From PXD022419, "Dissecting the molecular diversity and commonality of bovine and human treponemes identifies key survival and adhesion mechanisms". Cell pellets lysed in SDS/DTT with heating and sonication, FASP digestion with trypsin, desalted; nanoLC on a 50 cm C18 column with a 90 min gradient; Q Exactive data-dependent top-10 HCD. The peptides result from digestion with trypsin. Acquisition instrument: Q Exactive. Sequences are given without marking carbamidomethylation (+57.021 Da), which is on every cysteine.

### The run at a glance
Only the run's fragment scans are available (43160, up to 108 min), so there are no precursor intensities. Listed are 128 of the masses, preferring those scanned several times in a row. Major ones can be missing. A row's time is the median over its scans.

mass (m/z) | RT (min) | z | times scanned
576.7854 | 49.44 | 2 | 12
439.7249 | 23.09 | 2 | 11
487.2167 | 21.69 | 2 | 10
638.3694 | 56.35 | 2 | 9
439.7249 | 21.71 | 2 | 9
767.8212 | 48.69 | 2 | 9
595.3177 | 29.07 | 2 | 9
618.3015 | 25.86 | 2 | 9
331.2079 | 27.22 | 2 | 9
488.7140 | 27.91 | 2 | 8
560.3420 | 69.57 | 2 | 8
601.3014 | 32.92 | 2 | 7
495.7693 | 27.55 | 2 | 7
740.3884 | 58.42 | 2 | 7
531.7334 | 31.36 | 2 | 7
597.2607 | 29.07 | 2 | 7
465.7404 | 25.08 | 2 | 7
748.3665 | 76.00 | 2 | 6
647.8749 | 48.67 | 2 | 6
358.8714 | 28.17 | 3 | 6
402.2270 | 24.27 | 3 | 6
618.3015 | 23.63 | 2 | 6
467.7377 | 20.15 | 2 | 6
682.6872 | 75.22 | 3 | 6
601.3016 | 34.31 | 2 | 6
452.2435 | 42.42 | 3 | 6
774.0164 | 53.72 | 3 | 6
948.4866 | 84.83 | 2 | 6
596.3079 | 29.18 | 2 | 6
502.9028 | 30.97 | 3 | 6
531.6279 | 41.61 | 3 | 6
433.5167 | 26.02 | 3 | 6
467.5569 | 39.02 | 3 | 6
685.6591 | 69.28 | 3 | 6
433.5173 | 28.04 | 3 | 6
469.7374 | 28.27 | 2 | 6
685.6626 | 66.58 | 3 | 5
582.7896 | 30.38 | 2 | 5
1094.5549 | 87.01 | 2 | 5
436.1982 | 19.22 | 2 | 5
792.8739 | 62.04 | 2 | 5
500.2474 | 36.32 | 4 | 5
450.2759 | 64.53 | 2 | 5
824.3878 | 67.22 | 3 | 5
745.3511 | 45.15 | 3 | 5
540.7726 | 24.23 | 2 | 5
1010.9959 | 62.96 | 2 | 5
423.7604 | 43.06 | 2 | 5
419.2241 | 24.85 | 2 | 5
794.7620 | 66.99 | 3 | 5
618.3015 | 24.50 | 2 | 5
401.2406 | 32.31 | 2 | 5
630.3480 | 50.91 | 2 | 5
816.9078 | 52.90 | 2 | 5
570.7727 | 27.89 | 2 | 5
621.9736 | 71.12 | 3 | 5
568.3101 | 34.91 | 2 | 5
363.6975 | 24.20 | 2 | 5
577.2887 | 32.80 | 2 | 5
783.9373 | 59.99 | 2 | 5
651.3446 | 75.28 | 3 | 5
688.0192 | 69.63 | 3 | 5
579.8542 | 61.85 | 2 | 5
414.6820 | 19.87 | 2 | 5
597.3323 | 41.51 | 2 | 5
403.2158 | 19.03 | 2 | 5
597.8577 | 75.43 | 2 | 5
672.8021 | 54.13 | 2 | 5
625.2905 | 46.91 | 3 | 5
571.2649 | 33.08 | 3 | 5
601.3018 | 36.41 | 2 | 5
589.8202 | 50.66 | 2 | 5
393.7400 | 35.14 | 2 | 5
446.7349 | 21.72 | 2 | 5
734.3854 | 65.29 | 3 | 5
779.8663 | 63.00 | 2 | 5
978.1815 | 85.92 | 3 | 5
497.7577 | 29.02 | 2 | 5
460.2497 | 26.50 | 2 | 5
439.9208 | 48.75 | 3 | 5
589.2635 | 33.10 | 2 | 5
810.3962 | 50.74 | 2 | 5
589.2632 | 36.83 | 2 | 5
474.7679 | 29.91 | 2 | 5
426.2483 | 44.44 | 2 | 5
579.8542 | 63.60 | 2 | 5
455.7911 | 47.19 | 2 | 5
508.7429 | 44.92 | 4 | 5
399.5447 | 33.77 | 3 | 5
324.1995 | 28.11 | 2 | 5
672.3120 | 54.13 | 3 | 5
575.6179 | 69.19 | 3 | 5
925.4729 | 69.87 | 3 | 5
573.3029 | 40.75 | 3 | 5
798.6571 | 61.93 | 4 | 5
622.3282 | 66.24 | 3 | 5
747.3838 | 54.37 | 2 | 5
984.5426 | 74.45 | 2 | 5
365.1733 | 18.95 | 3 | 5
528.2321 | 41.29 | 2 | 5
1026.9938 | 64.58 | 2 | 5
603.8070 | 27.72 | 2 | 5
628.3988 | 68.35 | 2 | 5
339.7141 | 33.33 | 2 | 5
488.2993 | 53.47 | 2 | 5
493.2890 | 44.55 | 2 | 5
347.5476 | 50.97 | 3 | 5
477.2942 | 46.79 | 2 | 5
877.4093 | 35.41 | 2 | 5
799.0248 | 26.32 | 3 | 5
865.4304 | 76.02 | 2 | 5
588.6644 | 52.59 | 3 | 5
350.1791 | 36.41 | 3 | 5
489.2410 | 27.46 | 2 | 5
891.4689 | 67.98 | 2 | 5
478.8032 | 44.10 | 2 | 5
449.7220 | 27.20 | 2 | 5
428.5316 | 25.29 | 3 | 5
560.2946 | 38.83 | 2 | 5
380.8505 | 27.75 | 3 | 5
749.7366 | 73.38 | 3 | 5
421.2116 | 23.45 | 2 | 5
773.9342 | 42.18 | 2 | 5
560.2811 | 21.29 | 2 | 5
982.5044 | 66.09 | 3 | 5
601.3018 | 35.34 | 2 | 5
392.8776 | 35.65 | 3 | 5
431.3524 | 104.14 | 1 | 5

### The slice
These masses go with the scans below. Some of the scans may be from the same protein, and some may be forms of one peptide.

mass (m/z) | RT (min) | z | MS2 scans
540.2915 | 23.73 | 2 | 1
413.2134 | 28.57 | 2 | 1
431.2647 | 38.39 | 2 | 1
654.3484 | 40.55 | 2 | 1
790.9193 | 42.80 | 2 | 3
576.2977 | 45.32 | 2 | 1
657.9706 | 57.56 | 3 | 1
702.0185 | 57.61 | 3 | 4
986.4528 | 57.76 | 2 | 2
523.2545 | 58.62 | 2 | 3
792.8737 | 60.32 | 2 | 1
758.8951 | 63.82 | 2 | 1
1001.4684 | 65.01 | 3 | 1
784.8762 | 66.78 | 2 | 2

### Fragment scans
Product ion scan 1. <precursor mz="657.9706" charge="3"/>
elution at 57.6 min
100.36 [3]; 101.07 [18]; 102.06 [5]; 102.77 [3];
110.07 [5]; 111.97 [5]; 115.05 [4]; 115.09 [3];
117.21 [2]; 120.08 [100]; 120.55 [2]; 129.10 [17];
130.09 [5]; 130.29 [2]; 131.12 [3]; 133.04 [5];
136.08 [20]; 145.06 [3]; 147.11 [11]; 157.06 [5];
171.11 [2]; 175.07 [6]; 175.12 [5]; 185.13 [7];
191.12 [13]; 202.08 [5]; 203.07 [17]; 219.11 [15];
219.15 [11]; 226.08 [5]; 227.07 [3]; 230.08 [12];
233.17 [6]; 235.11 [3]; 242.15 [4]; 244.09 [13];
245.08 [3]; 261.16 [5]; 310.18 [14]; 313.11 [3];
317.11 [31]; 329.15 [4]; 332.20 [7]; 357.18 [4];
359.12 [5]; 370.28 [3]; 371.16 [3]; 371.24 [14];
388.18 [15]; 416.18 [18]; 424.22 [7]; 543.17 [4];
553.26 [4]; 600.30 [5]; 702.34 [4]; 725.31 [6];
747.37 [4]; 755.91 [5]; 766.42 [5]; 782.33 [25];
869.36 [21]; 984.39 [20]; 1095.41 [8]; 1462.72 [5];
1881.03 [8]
Leading candidate: SDNVIAFLQDSGGDENYK
Match probability: 99%
Annotated peaks:
y1	147.11
y2	310.18
y3	424.22
y4	553.26
y6	725.31
y7	782.33
y8	869.36
y9	984.39
b2	203.07
b3	317.11
b4	416.18
b6	600.30
b7	747.37
y1-H2O	129.10
y1-NH3	130.09
y10-NH3	1095.41
a2	175.07
a4	388.18
int(GG)	115.05
int(SG)	145.06
int(IA)	185.13
int(AF-CO)	191.12
int(SGG)	202.08
int(AF)	219.11
int(DE-H2O)	227.07
int(DN)	230.08
int(FL-CO)	233.17
int(LQ)	242.15
int(QD)	244.09
int(DE)	245.08
int(FL)	261.16
int(IAF)	332.20
int(LQD)	357.18
int(DEN)	359.12
Q immonium	101.07
E immonium	102.06
F immonium	120.08
Y immonium	136.08

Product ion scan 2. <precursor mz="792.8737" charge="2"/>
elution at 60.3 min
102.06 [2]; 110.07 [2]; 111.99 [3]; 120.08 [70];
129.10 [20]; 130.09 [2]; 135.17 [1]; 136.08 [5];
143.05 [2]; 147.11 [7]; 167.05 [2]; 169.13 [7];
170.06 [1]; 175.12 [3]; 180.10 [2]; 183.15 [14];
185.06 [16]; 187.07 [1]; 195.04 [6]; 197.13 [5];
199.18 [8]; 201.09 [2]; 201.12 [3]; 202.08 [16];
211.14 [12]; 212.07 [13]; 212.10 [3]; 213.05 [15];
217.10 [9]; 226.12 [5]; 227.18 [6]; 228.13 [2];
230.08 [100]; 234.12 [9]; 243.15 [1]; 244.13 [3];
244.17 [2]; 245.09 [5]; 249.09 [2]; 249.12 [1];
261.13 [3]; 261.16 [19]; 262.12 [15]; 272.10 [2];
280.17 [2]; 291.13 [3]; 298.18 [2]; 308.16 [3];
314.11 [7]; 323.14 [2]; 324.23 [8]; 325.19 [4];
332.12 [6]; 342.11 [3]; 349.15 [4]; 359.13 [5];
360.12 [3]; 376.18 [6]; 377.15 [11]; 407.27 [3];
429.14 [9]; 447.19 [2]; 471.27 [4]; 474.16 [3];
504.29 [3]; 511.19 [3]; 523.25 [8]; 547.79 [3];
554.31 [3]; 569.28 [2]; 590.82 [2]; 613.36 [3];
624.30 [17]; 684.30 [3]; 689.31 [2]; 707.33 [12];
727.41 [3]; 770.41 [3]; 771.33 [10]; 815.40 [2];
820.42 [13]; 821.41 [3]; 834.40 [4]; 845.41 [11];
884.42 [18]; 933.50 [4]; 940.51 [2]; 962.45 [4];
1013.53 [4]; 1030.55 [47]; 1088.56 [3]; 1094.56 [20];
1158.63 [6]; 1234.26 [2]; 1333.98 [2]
Leading candidate: DNFNPLLM[Oxidation]TFDNK
Match probability: 99%
Annotated peaks:
y1	147.11
y2	261.16
y3	376.18
y4	523.25
y5	624.30
y6	771.33
y7	884.42
y9	1094.56
y9^2	547.79
b2	230.08
b3	377.15
y1-H2O	129.10
y1-NH3	130.09
y2-H2O	243.15
y2-NH3	244.13
y6-CH4SO	707.33
y7-CH4SO	820.42
y8-CH4SO	933.50
y9-CH4SO	1030.55
b2-H2O	212.07
b2-NH3	213.05
b3-H2O	359.13
b3-NH3	360.12
b4-NH3	474.16
b6-NH3	684.30
a2	202.08
a3	349.15
int(PL-CO)	183.15
int(LL-CO)	199.18
int(PL)	211.14
int(NP)	212.10
int(LL)	227.18
int(NF-CO)	234.12
int(M[Oxidation]T)	249.09
int(LM[Oxidation])	261.13
int(NF)	262.12
int(PLL)	324.23
int(NPL)	325.19
int(PLLM[Oxidation])	471.27
int(M[Oxidation]TFD)	511.19
F immonium	120.08

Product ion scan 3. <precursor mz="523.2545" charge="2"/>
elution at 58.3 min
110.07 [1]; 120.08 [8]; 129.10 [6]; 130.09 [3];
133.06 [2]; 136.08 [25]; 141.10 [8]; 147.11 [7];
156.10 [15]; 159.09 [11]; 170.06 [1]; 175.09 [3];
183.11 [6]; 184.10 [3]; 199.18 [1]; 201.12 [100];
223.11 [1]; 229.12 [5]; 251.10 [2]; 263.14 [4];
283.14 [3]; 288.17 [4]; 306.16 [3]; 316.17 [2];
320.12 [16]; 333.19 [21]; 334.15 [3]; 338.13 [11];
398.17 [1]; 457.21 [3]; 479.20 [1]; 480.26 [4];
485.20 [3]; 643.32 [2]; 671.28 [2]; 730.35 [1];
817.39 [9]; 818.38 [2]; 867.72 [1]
Leading candidate: DISSYFWK
Match probability: 99%
Annotated peaks:
y1	147.11
y2	333.19
y3	480.26
y4	643.32
y5	730.35
y6	817.39
b2	229.12
y1-H2O	129.10
y1-NH3	130.09
y2-NH3	316.17
a2	201.12
int(SY-CO)	223.11
int(SY)	251.10
int(FW-CO)	306.16
int(SSY-H2O)	320.12
int(FW)	334.15
int(SSY)	338.13
int(SYF)	398.17
int(SSYF)	485.20
F immonium	120.08
Y immonium	136.08
W immonium	159.09

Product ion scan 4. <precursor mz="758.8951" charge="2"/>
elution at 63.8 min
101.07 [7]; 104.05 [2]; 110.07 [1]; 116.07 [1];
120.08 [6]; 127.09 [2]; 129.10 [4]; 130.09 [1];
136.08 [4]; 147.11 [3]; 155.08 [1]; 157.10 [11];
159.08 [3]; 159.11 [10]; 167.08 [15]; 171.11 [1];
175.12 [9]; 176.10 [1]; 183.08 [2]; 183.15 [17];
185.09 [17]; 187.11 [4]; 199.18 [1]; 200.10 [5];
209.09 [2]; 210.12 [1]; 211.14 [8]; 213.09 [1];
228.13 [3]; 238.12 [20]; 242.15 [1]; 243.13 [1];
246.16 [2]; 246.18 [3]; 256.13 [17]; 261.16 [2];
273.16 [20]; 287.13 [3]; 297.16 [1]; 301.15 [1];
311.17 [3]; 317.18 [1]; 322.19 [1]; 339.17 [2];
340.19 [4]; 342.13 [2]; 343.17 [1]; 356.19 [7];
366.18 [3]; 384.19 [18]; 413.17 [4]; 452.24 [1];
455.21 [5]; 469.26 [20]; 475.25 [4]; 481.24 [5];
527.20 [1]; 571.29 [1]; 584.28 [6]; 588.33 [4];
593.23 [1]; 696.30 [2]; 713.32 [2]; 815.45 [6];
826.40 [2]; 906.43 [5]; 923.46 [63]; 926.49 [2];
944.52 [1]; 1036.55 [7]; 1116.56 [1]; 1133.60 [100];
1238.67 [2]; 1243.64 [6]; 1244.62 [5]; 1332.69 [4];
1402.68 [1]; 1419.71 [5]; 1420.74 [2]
Leading candidate: PSAQPIPLEDFFR
Match probability: 99%
Annotated peaks:
y1	175.12
y2	322.19
y3	469.26
y4	584.28
y5	713.32
y7	923.46
y8	1036.55
y9	1133.60
y11	1332.69
b2	185.09
b3	256.13
b4	384.19
b5	481.24
y5-NH3	696.30
y7-NH3	906.43
y9-NH3	1116.56
y10-H2O	1243.64
y10-NH3	1244.62
y12-NH3	1402.68
b2-H2O	167.08
b3-H2O	238.12
b4-H2O	366.18
a2	157.10
a3	228.13
a4	356.19
int(SA)	159.08
int(PI-CO)	183.15
int(AQ)	200.10
int(PI)	211.14
int(LE)	243.13
int(SAQ)	287.13
int(AQP)	297.16
int(PLE)	340.19
int(PLED)	455.21
Q immonium	101.07
F immonium	120.08

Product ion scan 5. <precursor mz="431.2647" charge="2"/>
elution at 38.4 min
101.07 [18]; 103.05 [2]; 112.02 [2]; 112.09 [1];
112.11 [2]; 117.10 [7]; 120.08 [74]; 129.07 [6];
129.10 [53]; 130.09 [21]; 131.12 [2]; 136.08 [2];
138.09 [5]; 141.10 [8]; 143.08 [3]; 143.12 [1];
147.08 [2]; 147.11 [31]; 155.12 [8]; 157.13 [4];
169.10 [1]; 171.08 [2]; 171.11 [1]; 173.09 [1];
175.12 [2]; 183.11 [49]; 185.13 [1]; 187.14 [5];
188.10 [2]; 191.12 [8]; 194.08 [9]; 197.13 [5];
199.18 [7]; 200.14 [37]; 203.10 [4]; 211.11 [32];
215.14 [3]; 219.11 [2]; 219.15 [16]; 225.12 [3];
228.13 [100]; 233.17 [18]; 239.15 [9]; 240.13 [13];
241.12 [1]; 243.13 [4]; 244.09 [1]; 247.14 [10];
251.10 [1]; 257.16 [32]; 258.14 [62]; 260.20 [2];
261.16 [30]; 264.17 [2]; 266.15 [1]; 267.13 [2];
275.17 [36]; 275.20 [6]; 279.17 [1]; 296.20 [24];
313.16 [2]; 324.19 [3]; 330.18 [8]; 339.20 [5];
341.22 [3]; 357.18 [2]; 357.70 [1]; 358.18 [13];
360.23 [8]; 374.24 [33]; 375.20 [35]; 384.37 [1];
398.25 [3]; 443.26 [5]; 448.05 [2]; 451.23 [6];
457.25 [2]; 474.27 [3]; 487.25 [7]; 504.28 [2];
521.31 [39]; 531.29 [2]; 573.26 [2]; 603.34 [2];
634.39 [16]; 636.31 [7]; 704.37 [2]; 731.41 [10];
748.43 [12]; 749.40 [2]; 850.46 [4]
Leading candidate: LNIFVQK
Match probability: 95%
Annotated peaks:
y1	147.11
y2	275.17
y3	374.24
y4	521.31
y4^2	261.16
y5	634.39
y6	748.43
b2	228.13
b3	341.22
y1-H2O	129.10
y1-NH3	130.09
y2-H2O	257.16
y2-NH3	258.14
y4-NH3	504.28
y6-NH3	731.41
b2-NH3	211.11
b3-NH3	324.19
a2	200.14
int(FV-CO)	219.15
int(FV)	247.14
int(IFV)	360.23
int(NIF)	375.20
int(NIFV)	474.27
Q immonium	101.07
F immonium	120.08

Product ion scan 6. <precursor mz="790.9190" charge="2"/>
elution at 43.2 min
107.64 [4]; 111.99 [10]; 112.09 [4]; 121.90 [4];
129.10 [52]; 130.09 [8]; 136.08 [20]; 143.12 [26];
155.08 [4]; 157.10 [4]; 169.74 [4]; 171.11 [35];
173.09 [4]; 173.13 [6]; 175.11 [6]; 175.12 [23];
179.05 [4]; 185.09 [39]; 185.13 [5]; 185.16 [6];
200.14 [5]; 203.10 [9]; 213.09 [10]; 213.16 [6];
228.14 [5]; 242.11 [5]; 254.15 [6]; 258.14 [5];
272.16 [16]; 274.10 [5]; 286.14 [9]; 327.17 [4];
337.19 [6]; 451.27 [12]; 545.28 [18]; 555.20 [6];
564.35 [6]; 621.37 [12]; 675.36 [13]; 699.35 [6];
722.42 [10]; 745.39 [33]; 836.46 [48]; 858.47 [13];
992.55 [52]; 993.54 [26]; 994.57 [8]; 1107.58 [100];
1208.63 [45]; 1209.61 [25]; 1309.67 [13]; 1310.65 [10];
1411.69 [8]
Leading candidate: VATTTDGVNTGLLYR
Match probability: 99%
Annotated peaks:
y1	175.12
y3	451.27
y4	564.35
y5	621.37
y6	722.42
y7	836.46
y9	992.55
y10	1107.58
y11	1208.63
y12	1309.67
b2	171.11
b3	272.16
y10-H2O^2	545.28
b3-H2O	254.15
a2	143.12
int(GV-CO)	129.10
int(AT-H2O)	155.08
int(GV)	157.10
int(AT)	173.09
int(TT-CO)	175.11
int(TT-H2O)	185.09
int(TT)	203.10
int(TDG)	274.10
R-NH3 immonium	112.09
Y immonium	136.08

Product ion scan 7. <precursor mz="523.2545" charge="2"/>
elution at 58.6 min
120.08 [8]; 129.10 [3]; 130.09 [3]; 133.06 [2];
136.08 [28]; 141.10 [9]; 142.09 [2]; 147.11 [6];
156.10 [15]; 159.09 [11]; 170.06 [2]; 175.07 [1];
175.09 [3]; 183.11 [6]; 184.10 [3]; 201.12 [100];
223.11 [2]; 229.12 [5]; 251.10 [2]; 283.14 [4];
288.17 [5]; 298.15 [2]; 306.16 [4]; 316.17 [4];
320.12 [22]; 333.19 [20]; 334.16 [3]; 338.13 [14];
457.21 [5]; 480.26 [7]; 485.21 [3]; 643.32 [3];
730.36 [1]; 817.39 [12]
The same precursor as scan 3 and at about the same time. Shared peaks include scan 3's b2, y1, y2, y3, y4, y5 and y6.
Leading candidate: DISSYFWK
Match probability: 99%
Annotated peaks:
y1	147.11
y2	333.19
y3	480.26
y4	643.32
y5	730.36
y6	817.39
b2	229.12
y1-H2O	129.10
y1-NH3	130.09
y2-NH3	316.17
a2	201.12
int(SS)	175.07
int(SY-CO)	223.11
int(SY)	251.10
int(FW-CO)	306.16
int(SSY-H2O)	320.12
int(FW)	334.16
int(SSY)	338.13
int(SSYF)	485.21
F immonium	120.08
Y immonium	136.08
W immonium	159.09

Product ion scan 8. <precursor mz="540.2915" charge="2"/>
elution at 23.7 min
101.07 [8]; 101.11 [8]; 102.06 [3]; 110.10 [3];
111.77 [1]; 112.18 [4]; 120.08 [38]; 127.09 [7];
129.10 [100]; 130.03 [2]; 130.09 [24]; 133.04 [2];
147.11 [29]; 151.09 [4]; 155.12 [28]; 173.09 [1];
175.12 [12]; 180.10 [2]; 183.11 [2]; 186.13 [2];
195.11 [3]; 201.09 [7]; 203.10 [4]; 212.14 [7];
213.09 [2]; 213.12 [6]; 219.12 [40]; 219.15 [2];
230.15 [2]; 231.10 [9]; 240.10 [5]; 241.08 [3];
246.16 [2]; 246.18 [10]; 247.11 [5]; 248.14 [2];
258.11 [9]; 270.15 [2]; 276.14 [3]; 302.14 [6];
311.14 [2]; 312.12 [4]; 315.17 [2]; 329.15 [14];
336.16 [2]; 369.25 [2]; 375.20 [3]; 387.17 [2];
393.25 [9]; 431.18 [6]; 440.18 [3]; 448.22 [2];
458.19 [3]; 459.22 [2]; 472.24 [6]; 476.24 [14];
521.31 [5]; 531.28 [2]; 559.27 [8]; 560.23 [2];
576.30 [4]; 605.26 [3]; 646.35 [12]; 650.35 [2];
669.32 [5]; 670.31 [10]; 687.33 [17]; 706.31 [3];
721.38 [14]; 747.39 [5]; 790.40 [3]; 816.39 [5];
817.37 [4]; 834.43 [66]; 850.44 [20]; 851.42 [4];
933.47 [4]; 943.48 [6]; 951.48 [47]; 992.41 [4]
Leading candidate: KTEAEQFVK
Match probability: 99%
Annotated peaks:
y1	147.11
y2	246.18
y3	393.25
y4	521.31
y5	650.35
y6	721.38
y7	850.44
y8	951.48
y8^2	476.24
b2	230.15
b5	559.27
b6	687.33
b8	933.47
y1-H2O	129.10
y1-NH3	130.09
b2-H2O	212.14
b2-NH3	213.12
b6-H2O	669.32
b6-NH3	670.31
b7-H2O	816.39
b7-NH3	817.37
a1	101.11
parent-H2O^2	531.28
int(TEA)	302.14
int(AEQ)	329.15
int(QFV)	375.20
int(TEAE)	431.18
int(EAEQ)	458.19
Q immonium	101.07
E immonium	102.06
F immonium	120.08

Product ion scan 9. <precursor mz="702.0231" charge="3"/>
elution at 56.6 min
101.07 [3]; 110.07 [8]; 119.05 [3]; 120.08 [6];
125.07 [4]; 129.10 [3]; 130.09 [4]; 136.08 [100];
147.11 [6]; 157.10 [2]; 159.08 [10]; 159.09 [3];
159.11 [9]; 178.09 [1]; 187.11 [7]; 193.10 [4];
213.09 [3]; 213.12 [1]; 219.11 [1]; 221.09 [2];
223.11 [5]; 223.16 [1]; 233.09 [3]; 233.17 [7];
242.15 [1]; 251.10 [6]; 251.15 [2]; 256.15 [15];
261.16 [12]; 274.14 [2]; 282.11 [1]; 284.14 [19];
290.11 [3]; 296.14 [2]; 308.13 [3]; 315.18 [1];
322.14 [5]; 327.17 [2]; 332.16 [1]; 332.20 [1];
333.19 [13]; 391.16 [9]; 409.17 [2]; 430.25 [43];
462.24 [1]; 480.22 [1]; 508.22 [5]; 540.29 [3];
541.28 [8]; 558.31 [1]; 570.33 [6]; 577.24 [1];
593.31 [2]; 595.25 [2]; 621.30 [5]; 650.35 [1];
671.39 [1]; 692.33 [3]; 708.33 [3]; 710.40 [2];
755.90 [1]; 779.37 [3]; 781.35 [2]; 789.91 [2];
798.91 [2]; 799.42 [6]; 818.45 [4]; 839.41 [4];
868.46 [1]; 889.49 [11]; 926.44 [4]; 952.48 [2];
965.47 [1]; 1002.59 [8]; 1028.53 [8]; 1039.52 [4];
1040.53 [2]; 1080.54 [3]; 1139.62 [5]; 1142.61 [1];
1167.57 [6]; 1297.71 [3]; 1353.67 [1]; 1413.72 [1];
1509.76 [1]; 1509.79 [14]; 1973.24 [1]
Leading candidate: TGYSVSPDGTHIAFLQPWK
Match probability: 99%
Annotated peaks:
y1	147.11
y2	333.19
y3	430.25
y4	558.31
y5	671.39
y6	818.45
y7	889.49
y8	1002.59
y11	1297.71
y13	1509.79
y14^2	798.91
b2	159.08
b3	322.14
b4	409.17
b7	692.33
y1-H2O	129.10
y1-NH3	130.09
y2-H2O	315.18
y4-H2O	540.29
y4-NH3	541.28
y14-H2O^2	789.91
b4-H2O	391.16
b14-H2O^2	708.33
int(SV-CO)	159.11
int(SV)	187.11
int(GY-CO)	193.10
int(PD)	213.09
int(AF)	219.11
int(GY)	221.09
int(YS-CO)	223.11
int(HI-CO)	223.16
int(YS-H2O)	233.09
int(FL-CO)	233.17
int(LQ)	242.15
int(YS)	251.10
int(HI)	251.15
int(PW-CO)	256.15
int(FL)	261.16
int(SVS)	274.14
int(PW)	284.14
int(GYS-H2O)	290.11
int(GTH)	296.14
int(GYS)	308.13
int(IAF)	332.20
int(PDGTH)	508.22
int(PDGTHI)	621.30
H immonium	110.07
F immonium	120.08
Y immonium	136.08
W immonium	159.09

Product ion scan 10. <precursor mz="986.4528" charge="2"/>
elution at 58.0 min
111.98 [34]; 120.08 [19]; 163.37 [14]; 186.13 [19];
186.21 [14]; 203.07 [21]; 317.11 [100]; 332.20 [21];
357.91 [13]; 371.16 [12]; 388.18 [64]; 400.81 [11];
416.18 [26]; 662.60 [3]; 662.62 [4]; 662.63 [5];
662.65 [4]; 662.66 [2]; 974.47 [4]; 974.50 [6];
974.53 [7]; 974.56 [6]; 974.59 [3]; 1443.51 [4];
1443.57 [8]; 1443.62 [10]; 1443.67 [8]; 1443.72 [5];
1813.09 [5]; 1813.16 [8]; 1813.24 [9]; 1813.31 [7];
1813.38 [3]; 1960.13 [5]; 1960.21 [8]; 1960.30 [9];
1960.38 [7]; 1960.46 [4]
Same neutral mass as scan 1, at another charge and at about the same time. The peaks in common include that scan's b2, b3 and b4.
Leading candidate: SDNVIAFLQDSGGDENYK
Match probability: 60%
Could also be: another sequence or form [40%]
Annotated peaks:
y13	1443.62
b2	203.07
b3	317.11
b4	416.18
a4	388.18
int(IAF)	332.20
F immonium	120.08

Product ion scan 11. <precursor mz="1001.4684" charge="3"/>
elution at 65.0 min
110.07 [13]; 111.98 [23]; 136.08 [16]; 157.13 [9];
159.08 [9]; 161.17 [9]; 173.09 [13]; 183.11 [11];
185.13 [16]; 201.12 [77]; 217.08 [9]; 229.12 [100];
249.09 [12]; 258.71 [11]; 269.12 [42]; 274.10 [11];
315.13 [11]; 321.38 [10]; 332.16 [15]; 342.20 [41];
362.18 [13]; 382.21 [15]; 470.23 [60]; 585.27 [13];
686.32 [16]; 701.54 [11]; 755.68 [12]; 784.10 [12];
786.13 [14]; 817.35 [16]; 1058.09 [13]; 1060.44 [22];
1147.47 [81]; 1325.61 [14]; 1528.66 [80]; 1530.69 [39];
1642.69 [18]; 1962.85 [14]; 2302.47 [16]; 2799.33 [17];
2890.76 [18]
Leading candidate: IDIATGDLTM[Oxidation]IAENPGNISGWMTDHEGK
Match probability: 90%
Annotated peaks:
y4	470.23
y5	585.27
y6	686.32
y7	817.35
y9	1060.44
y10	1147.47
y14	1528.66
b2	229.12
b3	342.20
a2	201.12
int(IA-CO)	157.13
int(TG)	159.08
int(AT)	173.09
int(IA)	185.13
int(TD)	217.08
int(TM[Oxidation])	249.09
int(NPG)	269.12
int(TGD)	274.10
int(AEN)	315.13
int(M[Oxidation]IA)	332.16
int(LTM[Oxidation])	362.18
int(PGNI)	382.21
H immonium	110.07

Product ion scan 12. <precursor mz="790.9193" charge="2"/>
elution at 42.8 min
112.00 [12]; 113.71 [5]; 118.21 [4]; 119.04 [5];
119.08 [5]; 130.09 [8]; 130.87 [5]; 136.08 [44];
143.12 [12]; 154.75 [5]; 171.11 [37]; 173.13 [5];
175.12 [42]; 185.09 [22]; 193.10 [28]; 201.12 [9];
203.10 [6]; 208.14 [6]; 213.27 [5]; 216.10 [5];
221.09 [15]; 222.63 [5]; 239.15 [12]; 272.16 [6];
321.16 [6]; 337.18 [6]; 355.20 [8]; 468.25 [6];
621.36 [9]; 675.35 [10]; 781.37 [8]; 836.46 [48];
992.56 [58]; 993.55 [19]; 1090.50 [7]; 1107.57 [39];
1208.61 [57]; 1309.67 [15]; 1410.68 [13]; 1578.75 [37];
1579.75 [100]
The same precursor as scan 6 and at about the same time. Shared peaks include scan 6's b3, y1, y5, y7, y9, y10, y11 and y12.
Leading candidate: VATTTDGVNTGLLYR
Match probability: 99%
Annotated peaks:
y1	175.12
y5	621.36
y7	836.46
y9	992.56
y10	1107.57
y11	1208.61
y12	1309.67
b2	171.11
b3	272.16
y2-NH3	321.16
b4-H2O	355.20
a2	143.12
int(TT-H2O)	185.09
int(TT)	203.10
int(NT)	216.10
Y immonium	136.08

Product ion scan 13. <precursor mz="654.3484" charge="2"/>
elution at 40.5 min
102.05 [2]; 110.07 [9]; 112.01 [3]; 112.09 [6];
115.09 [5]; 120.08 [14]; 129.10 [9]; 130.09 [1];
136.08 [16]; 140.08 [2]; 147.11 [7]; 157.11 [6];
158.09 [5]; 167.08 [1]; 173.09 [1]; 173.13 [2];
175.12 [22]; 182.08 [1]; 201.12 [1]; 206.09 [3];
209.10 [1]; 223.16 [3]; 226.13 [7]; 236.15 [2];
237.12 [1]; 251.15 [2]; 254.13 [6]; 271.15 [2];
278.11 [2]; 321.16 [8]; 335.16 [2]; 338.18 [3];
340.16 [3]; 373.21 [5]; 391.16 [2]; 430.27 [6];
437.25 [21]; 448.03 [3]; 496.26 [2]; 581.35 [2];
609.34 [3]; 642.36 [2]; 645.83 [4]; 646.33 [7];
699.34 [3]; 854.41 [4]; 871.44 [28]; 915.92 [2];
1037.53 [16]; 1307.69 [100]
Leading candidate: RNPQIFDVYR
Match probability: 99%
Annotated peaks:
y1	175.12
y2	338.18
y3	437.25
y5	699.34
y8	1037.53
b2	271.15
b4	496.26
b5	609.34
b7	871.44
y1-H2O	157.11
y1-NH3	158.09
y2-NH3	321.16
b2-NH3	254.13
b7-NH3	854.41
a5	581.35
parent-NH3^2	645.83
parent	1307.69
int(NPQ)	340.16
R-NH3 immonium	112.09
F immonium	120.08
Y immonium	136.08

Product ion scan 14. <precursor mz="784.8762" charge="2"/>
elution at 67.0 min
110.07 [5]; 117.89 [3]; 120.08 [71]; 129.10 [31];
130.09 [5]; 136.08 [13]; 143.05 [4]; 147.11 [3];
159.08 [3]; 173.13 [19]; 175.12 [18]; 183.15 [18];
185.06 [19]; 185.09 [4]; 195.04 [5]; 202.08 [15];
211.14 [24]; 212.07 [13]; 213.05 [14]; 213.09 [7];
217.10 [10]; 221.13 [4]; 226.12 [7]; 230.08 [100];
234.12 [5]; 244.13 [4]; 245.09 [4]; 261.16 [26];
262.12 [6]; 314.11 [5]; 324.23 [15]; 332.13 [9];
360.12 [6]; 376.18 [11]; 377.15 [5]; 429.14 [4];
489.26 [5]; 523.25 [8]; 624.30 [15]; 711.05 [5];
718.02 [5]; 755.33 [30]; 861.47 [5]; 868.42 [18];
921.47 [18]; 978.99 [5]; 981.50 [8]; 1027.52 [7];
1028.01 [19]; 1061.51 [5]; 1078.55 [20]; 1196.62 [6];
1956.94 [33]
Relative to scan 2, this peptide measures about 15.99 Da lighter. Recurring here: scan 2's b2, b3, y1, y2, y3, y4 and y5. Shifted by that mass: scan 2's y6 to 755.33, y7 to 868.42, y9 to 1078.55.
Leading candidate: DNFNPLLMTFDNK
Match probability: 99%
Annotated peaks:
y1	147.11
y2	261.16
y3	376.18
y4	523.25
y5	624.30
y6	755.33
y7	868.42
y8	981.50
y9	1078.55
b2	230.08
b3	377.15
y1-H2O	129.10
y1-NH3	130.09
y2-NH3	244.13
y9-NH3	1061.51
b2-H2O	212.07
b2-NH3	213.05
b3-NH3	360.12
a2	202.08
int(PL-CO)	183.15
int(PL)	211.14
int(NF-CO)	234.12
int(NF)	262.12
int(PLL)	324.23
F immonium	120.08

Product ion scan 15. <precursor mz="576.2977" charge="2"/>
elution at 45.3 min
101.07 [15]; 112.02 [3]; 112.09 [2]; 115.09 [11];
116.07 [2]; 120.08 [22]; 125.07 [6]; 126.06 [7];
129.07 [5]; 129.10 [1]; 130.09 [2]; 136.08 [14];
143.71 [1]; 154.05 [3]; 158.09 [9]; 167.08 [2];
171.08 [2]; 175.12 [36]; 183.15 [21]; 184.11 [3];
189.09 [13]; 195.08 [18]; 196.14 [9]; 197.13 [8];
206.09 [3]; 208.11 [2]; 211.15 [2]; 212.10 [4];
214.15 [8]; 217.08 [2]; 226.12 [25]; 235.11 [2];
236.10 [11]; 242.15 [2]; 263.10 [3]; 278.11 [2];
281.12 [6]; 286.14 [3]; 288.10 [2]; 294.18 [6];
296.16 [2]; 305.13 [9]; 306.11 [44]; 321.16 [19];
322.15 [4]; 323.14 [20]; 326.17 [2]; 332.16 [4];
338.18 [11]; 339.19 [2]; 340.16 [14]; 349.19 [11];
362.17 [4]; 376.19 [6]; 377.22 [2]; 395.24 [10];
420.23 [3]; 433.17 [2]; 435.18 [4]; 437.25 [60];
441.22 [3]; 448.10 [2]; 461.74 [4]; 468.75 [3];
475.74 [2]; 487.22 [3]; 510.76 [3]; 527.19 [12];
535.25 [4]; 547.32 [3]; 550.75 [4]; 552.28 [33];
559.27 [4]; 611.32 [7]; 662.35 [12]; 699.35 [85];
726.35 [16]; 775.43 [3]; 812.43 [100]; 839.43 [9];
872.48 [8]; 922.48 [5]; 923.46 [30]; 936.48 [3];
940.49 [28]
Compared with scan 13, this peptide measures about 156.10 Da lighter. Shared peaks include scan 13's y1, y2, y3 and y5. Moved by the same mass: that scan's b4 to 340.16 (b3 here).
Leading candidate: NPQIFDVYR
Match probability: 99%
Annotated peaks:
y1	175.12
y2	338.18
y3	437.25
y4	552.28
y5	699.35
y6	812.43
y7	940.49
b2	212.10
b3	340.16
y1-NH3	158.09
y2-NH3	321.16
y3-NH3	420.23
y4-NH3	535.25
y7-H2O	922.48
y7-NH3	923.46
y7-H2O^2	461.74
y8-NH3^2	510.76
b2-NH3	195.08
b3-H2O	322.15
b3-NH3	323.14
a2	184.11
int(QI-CO)	214.15
int(PQ)	226.12
int(QI)	242.15
int(FD)	263.10
int(FDV)	362.17
int(IFD)	376.19
Q immonium	101.07
R-NH3 immonium	112.09
F immonium	120.08
Y immonium	136.08
Probable second peptide in the scan: SEPIDGLM[Oxidation]FK/2 at m/z 576.78, with b2 217.08, y2 294.18, y3 441.22, y5 611.32, y6 726.35, y7 839.43

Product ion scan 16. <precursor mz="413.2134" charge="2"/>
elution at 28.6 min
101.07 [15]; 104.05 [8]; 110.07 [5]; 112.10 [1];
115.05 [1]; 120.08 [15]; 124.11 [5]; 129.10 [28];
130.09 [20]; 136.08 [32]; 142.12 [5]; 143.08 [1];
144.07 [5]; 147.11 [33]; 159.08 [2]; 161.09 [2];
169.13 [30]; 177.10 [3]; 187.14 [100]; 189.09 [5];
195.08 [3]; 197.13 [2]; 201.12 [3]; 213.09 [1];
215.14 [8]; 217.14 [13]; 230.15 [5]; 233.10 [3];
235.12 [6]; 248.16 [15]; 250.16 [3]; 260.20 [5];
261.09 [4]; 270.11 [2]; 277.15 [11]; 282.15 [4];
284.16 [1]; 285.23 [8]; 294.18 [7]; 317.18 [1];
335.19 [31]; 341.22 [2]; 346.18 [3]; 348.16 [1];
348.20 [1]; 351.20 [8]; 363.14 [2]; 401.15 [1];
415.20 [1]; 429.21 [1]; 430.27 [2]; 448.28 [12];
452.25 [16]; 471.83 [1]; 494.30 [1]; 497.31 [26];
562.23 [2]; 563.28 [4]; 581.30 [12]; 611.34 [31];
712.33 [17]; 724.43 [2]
Leading candidate: IMETGFK
Match probability: 99%
Annotated peaks:
y1	147.11
y2	294.18
y3	351.20
y4	452.25
y5	581.30
y6	712.33
y1-H2O	129.10
y1-NH3	130.09
y2-NH3	277.15
y5-H2O	563.28
y5-H2O^2	282.15
y6-NH3^2	348.16
a2	217.14
a3	346.18
M immonium	104.05
F immonium	120.08
Probable second peptide in the scan: TLYLSTK/2 at m/z 413.24, with b2 215.14, y2 248.16, y3 335.19, y4 448.28, y5 611.34, y6 724.43

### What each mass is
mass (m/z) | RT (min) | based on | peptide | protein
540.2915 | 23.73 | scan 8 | KTEAEQFVK | Peptidase S9 prolyl oligopeptidase active sitedomain-containing protein (S6A4T1)
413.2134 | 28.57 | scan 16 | IMETGFK | Peptidase S9 prolyl oligopeptidase active sitedomain-containing protein (S6A4T1)
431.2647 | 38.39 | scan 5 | LNIFVQK | Peptidase S9 prolyl oligopeptidase active sitedomain-containing protein (S6A4T1)
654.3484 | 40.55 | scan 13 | RNPQIFDVYR | Peptidase S9 prolyl oligopeptidase active sitedomain-containing protein (S6A4T1)
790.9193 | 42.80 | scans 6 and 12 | VATTTDGVNTGLLYR | Peptidase S9 prolyl oligopeptidase active sitedomain-containing protein (S6A4T1)
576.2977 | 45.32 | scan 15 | NPQIFDVYR | Peptidase S9 prolyl oligopeptidase active sitedomain-containing protein (S6A4T1)
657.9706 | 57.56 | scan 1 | SDNVIAFLQDSGGDENYK | Peptidase S9 prolyl oligopeptidase active sitedomain-containing protein (S6A4T1)
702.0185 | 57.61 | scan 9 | TGYSVSPDGTHIAFLQPWK | Peptidase S9 prolyl oligopeptidase active sitedomain-containing protein (S6A4T1)
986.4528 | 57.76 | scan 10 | SDNVIAFLQDSGGDENYK (uncertain) | Peptidase S9 prolyl oligopeptidase active sitedomain-containing protein (S6A4T1), if the peptide is right
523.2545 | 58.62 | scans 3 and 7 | DISSYFWK | Peptidase S9 prolyl oligopeptidase active sitedomain-containing protein (S6A4T1)
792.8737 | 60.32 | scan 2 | DNFNPLLM[Oxidation]TFDNK | Peptidase S9 prolyl oligopeptidase active sitedomain-containing protein (S6A4T1)
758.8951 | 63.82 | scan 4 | PSAQPIPLEDFFR | Peptidase S9 prolyl oligopeptidase active sitedomain-containing protein (S6A4T1)
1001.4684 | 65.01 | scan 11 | IDIATGDLTM[Oxidation]IAENPGNISGWMTDHEGK | Peptidase S9 prolyl oligopeptidase active sitedomain-containing protein (S6A4T1)
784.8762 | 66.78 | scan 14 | DNFNPLLMTFDNK | Peptidase S9 prolyl oligopeptidase active sitedomain-containing protein (S6A4T1)

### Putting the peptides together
- Scans 1, 2, 3, 4, 5, 6, 7, 8, 9, 11, 12, 13, 14, 15 and 16: 12 peptides of Peptidase S9 prolyl oligopeptidase active sitedomain-containing protein (TPE_2272, S6A4T1, Treponema pedis). These scans cover residues 29-41, 46-64, 67-73, 89-114, 156-193 and 196-239 of its 634 residues. Scan 10 may belong here too.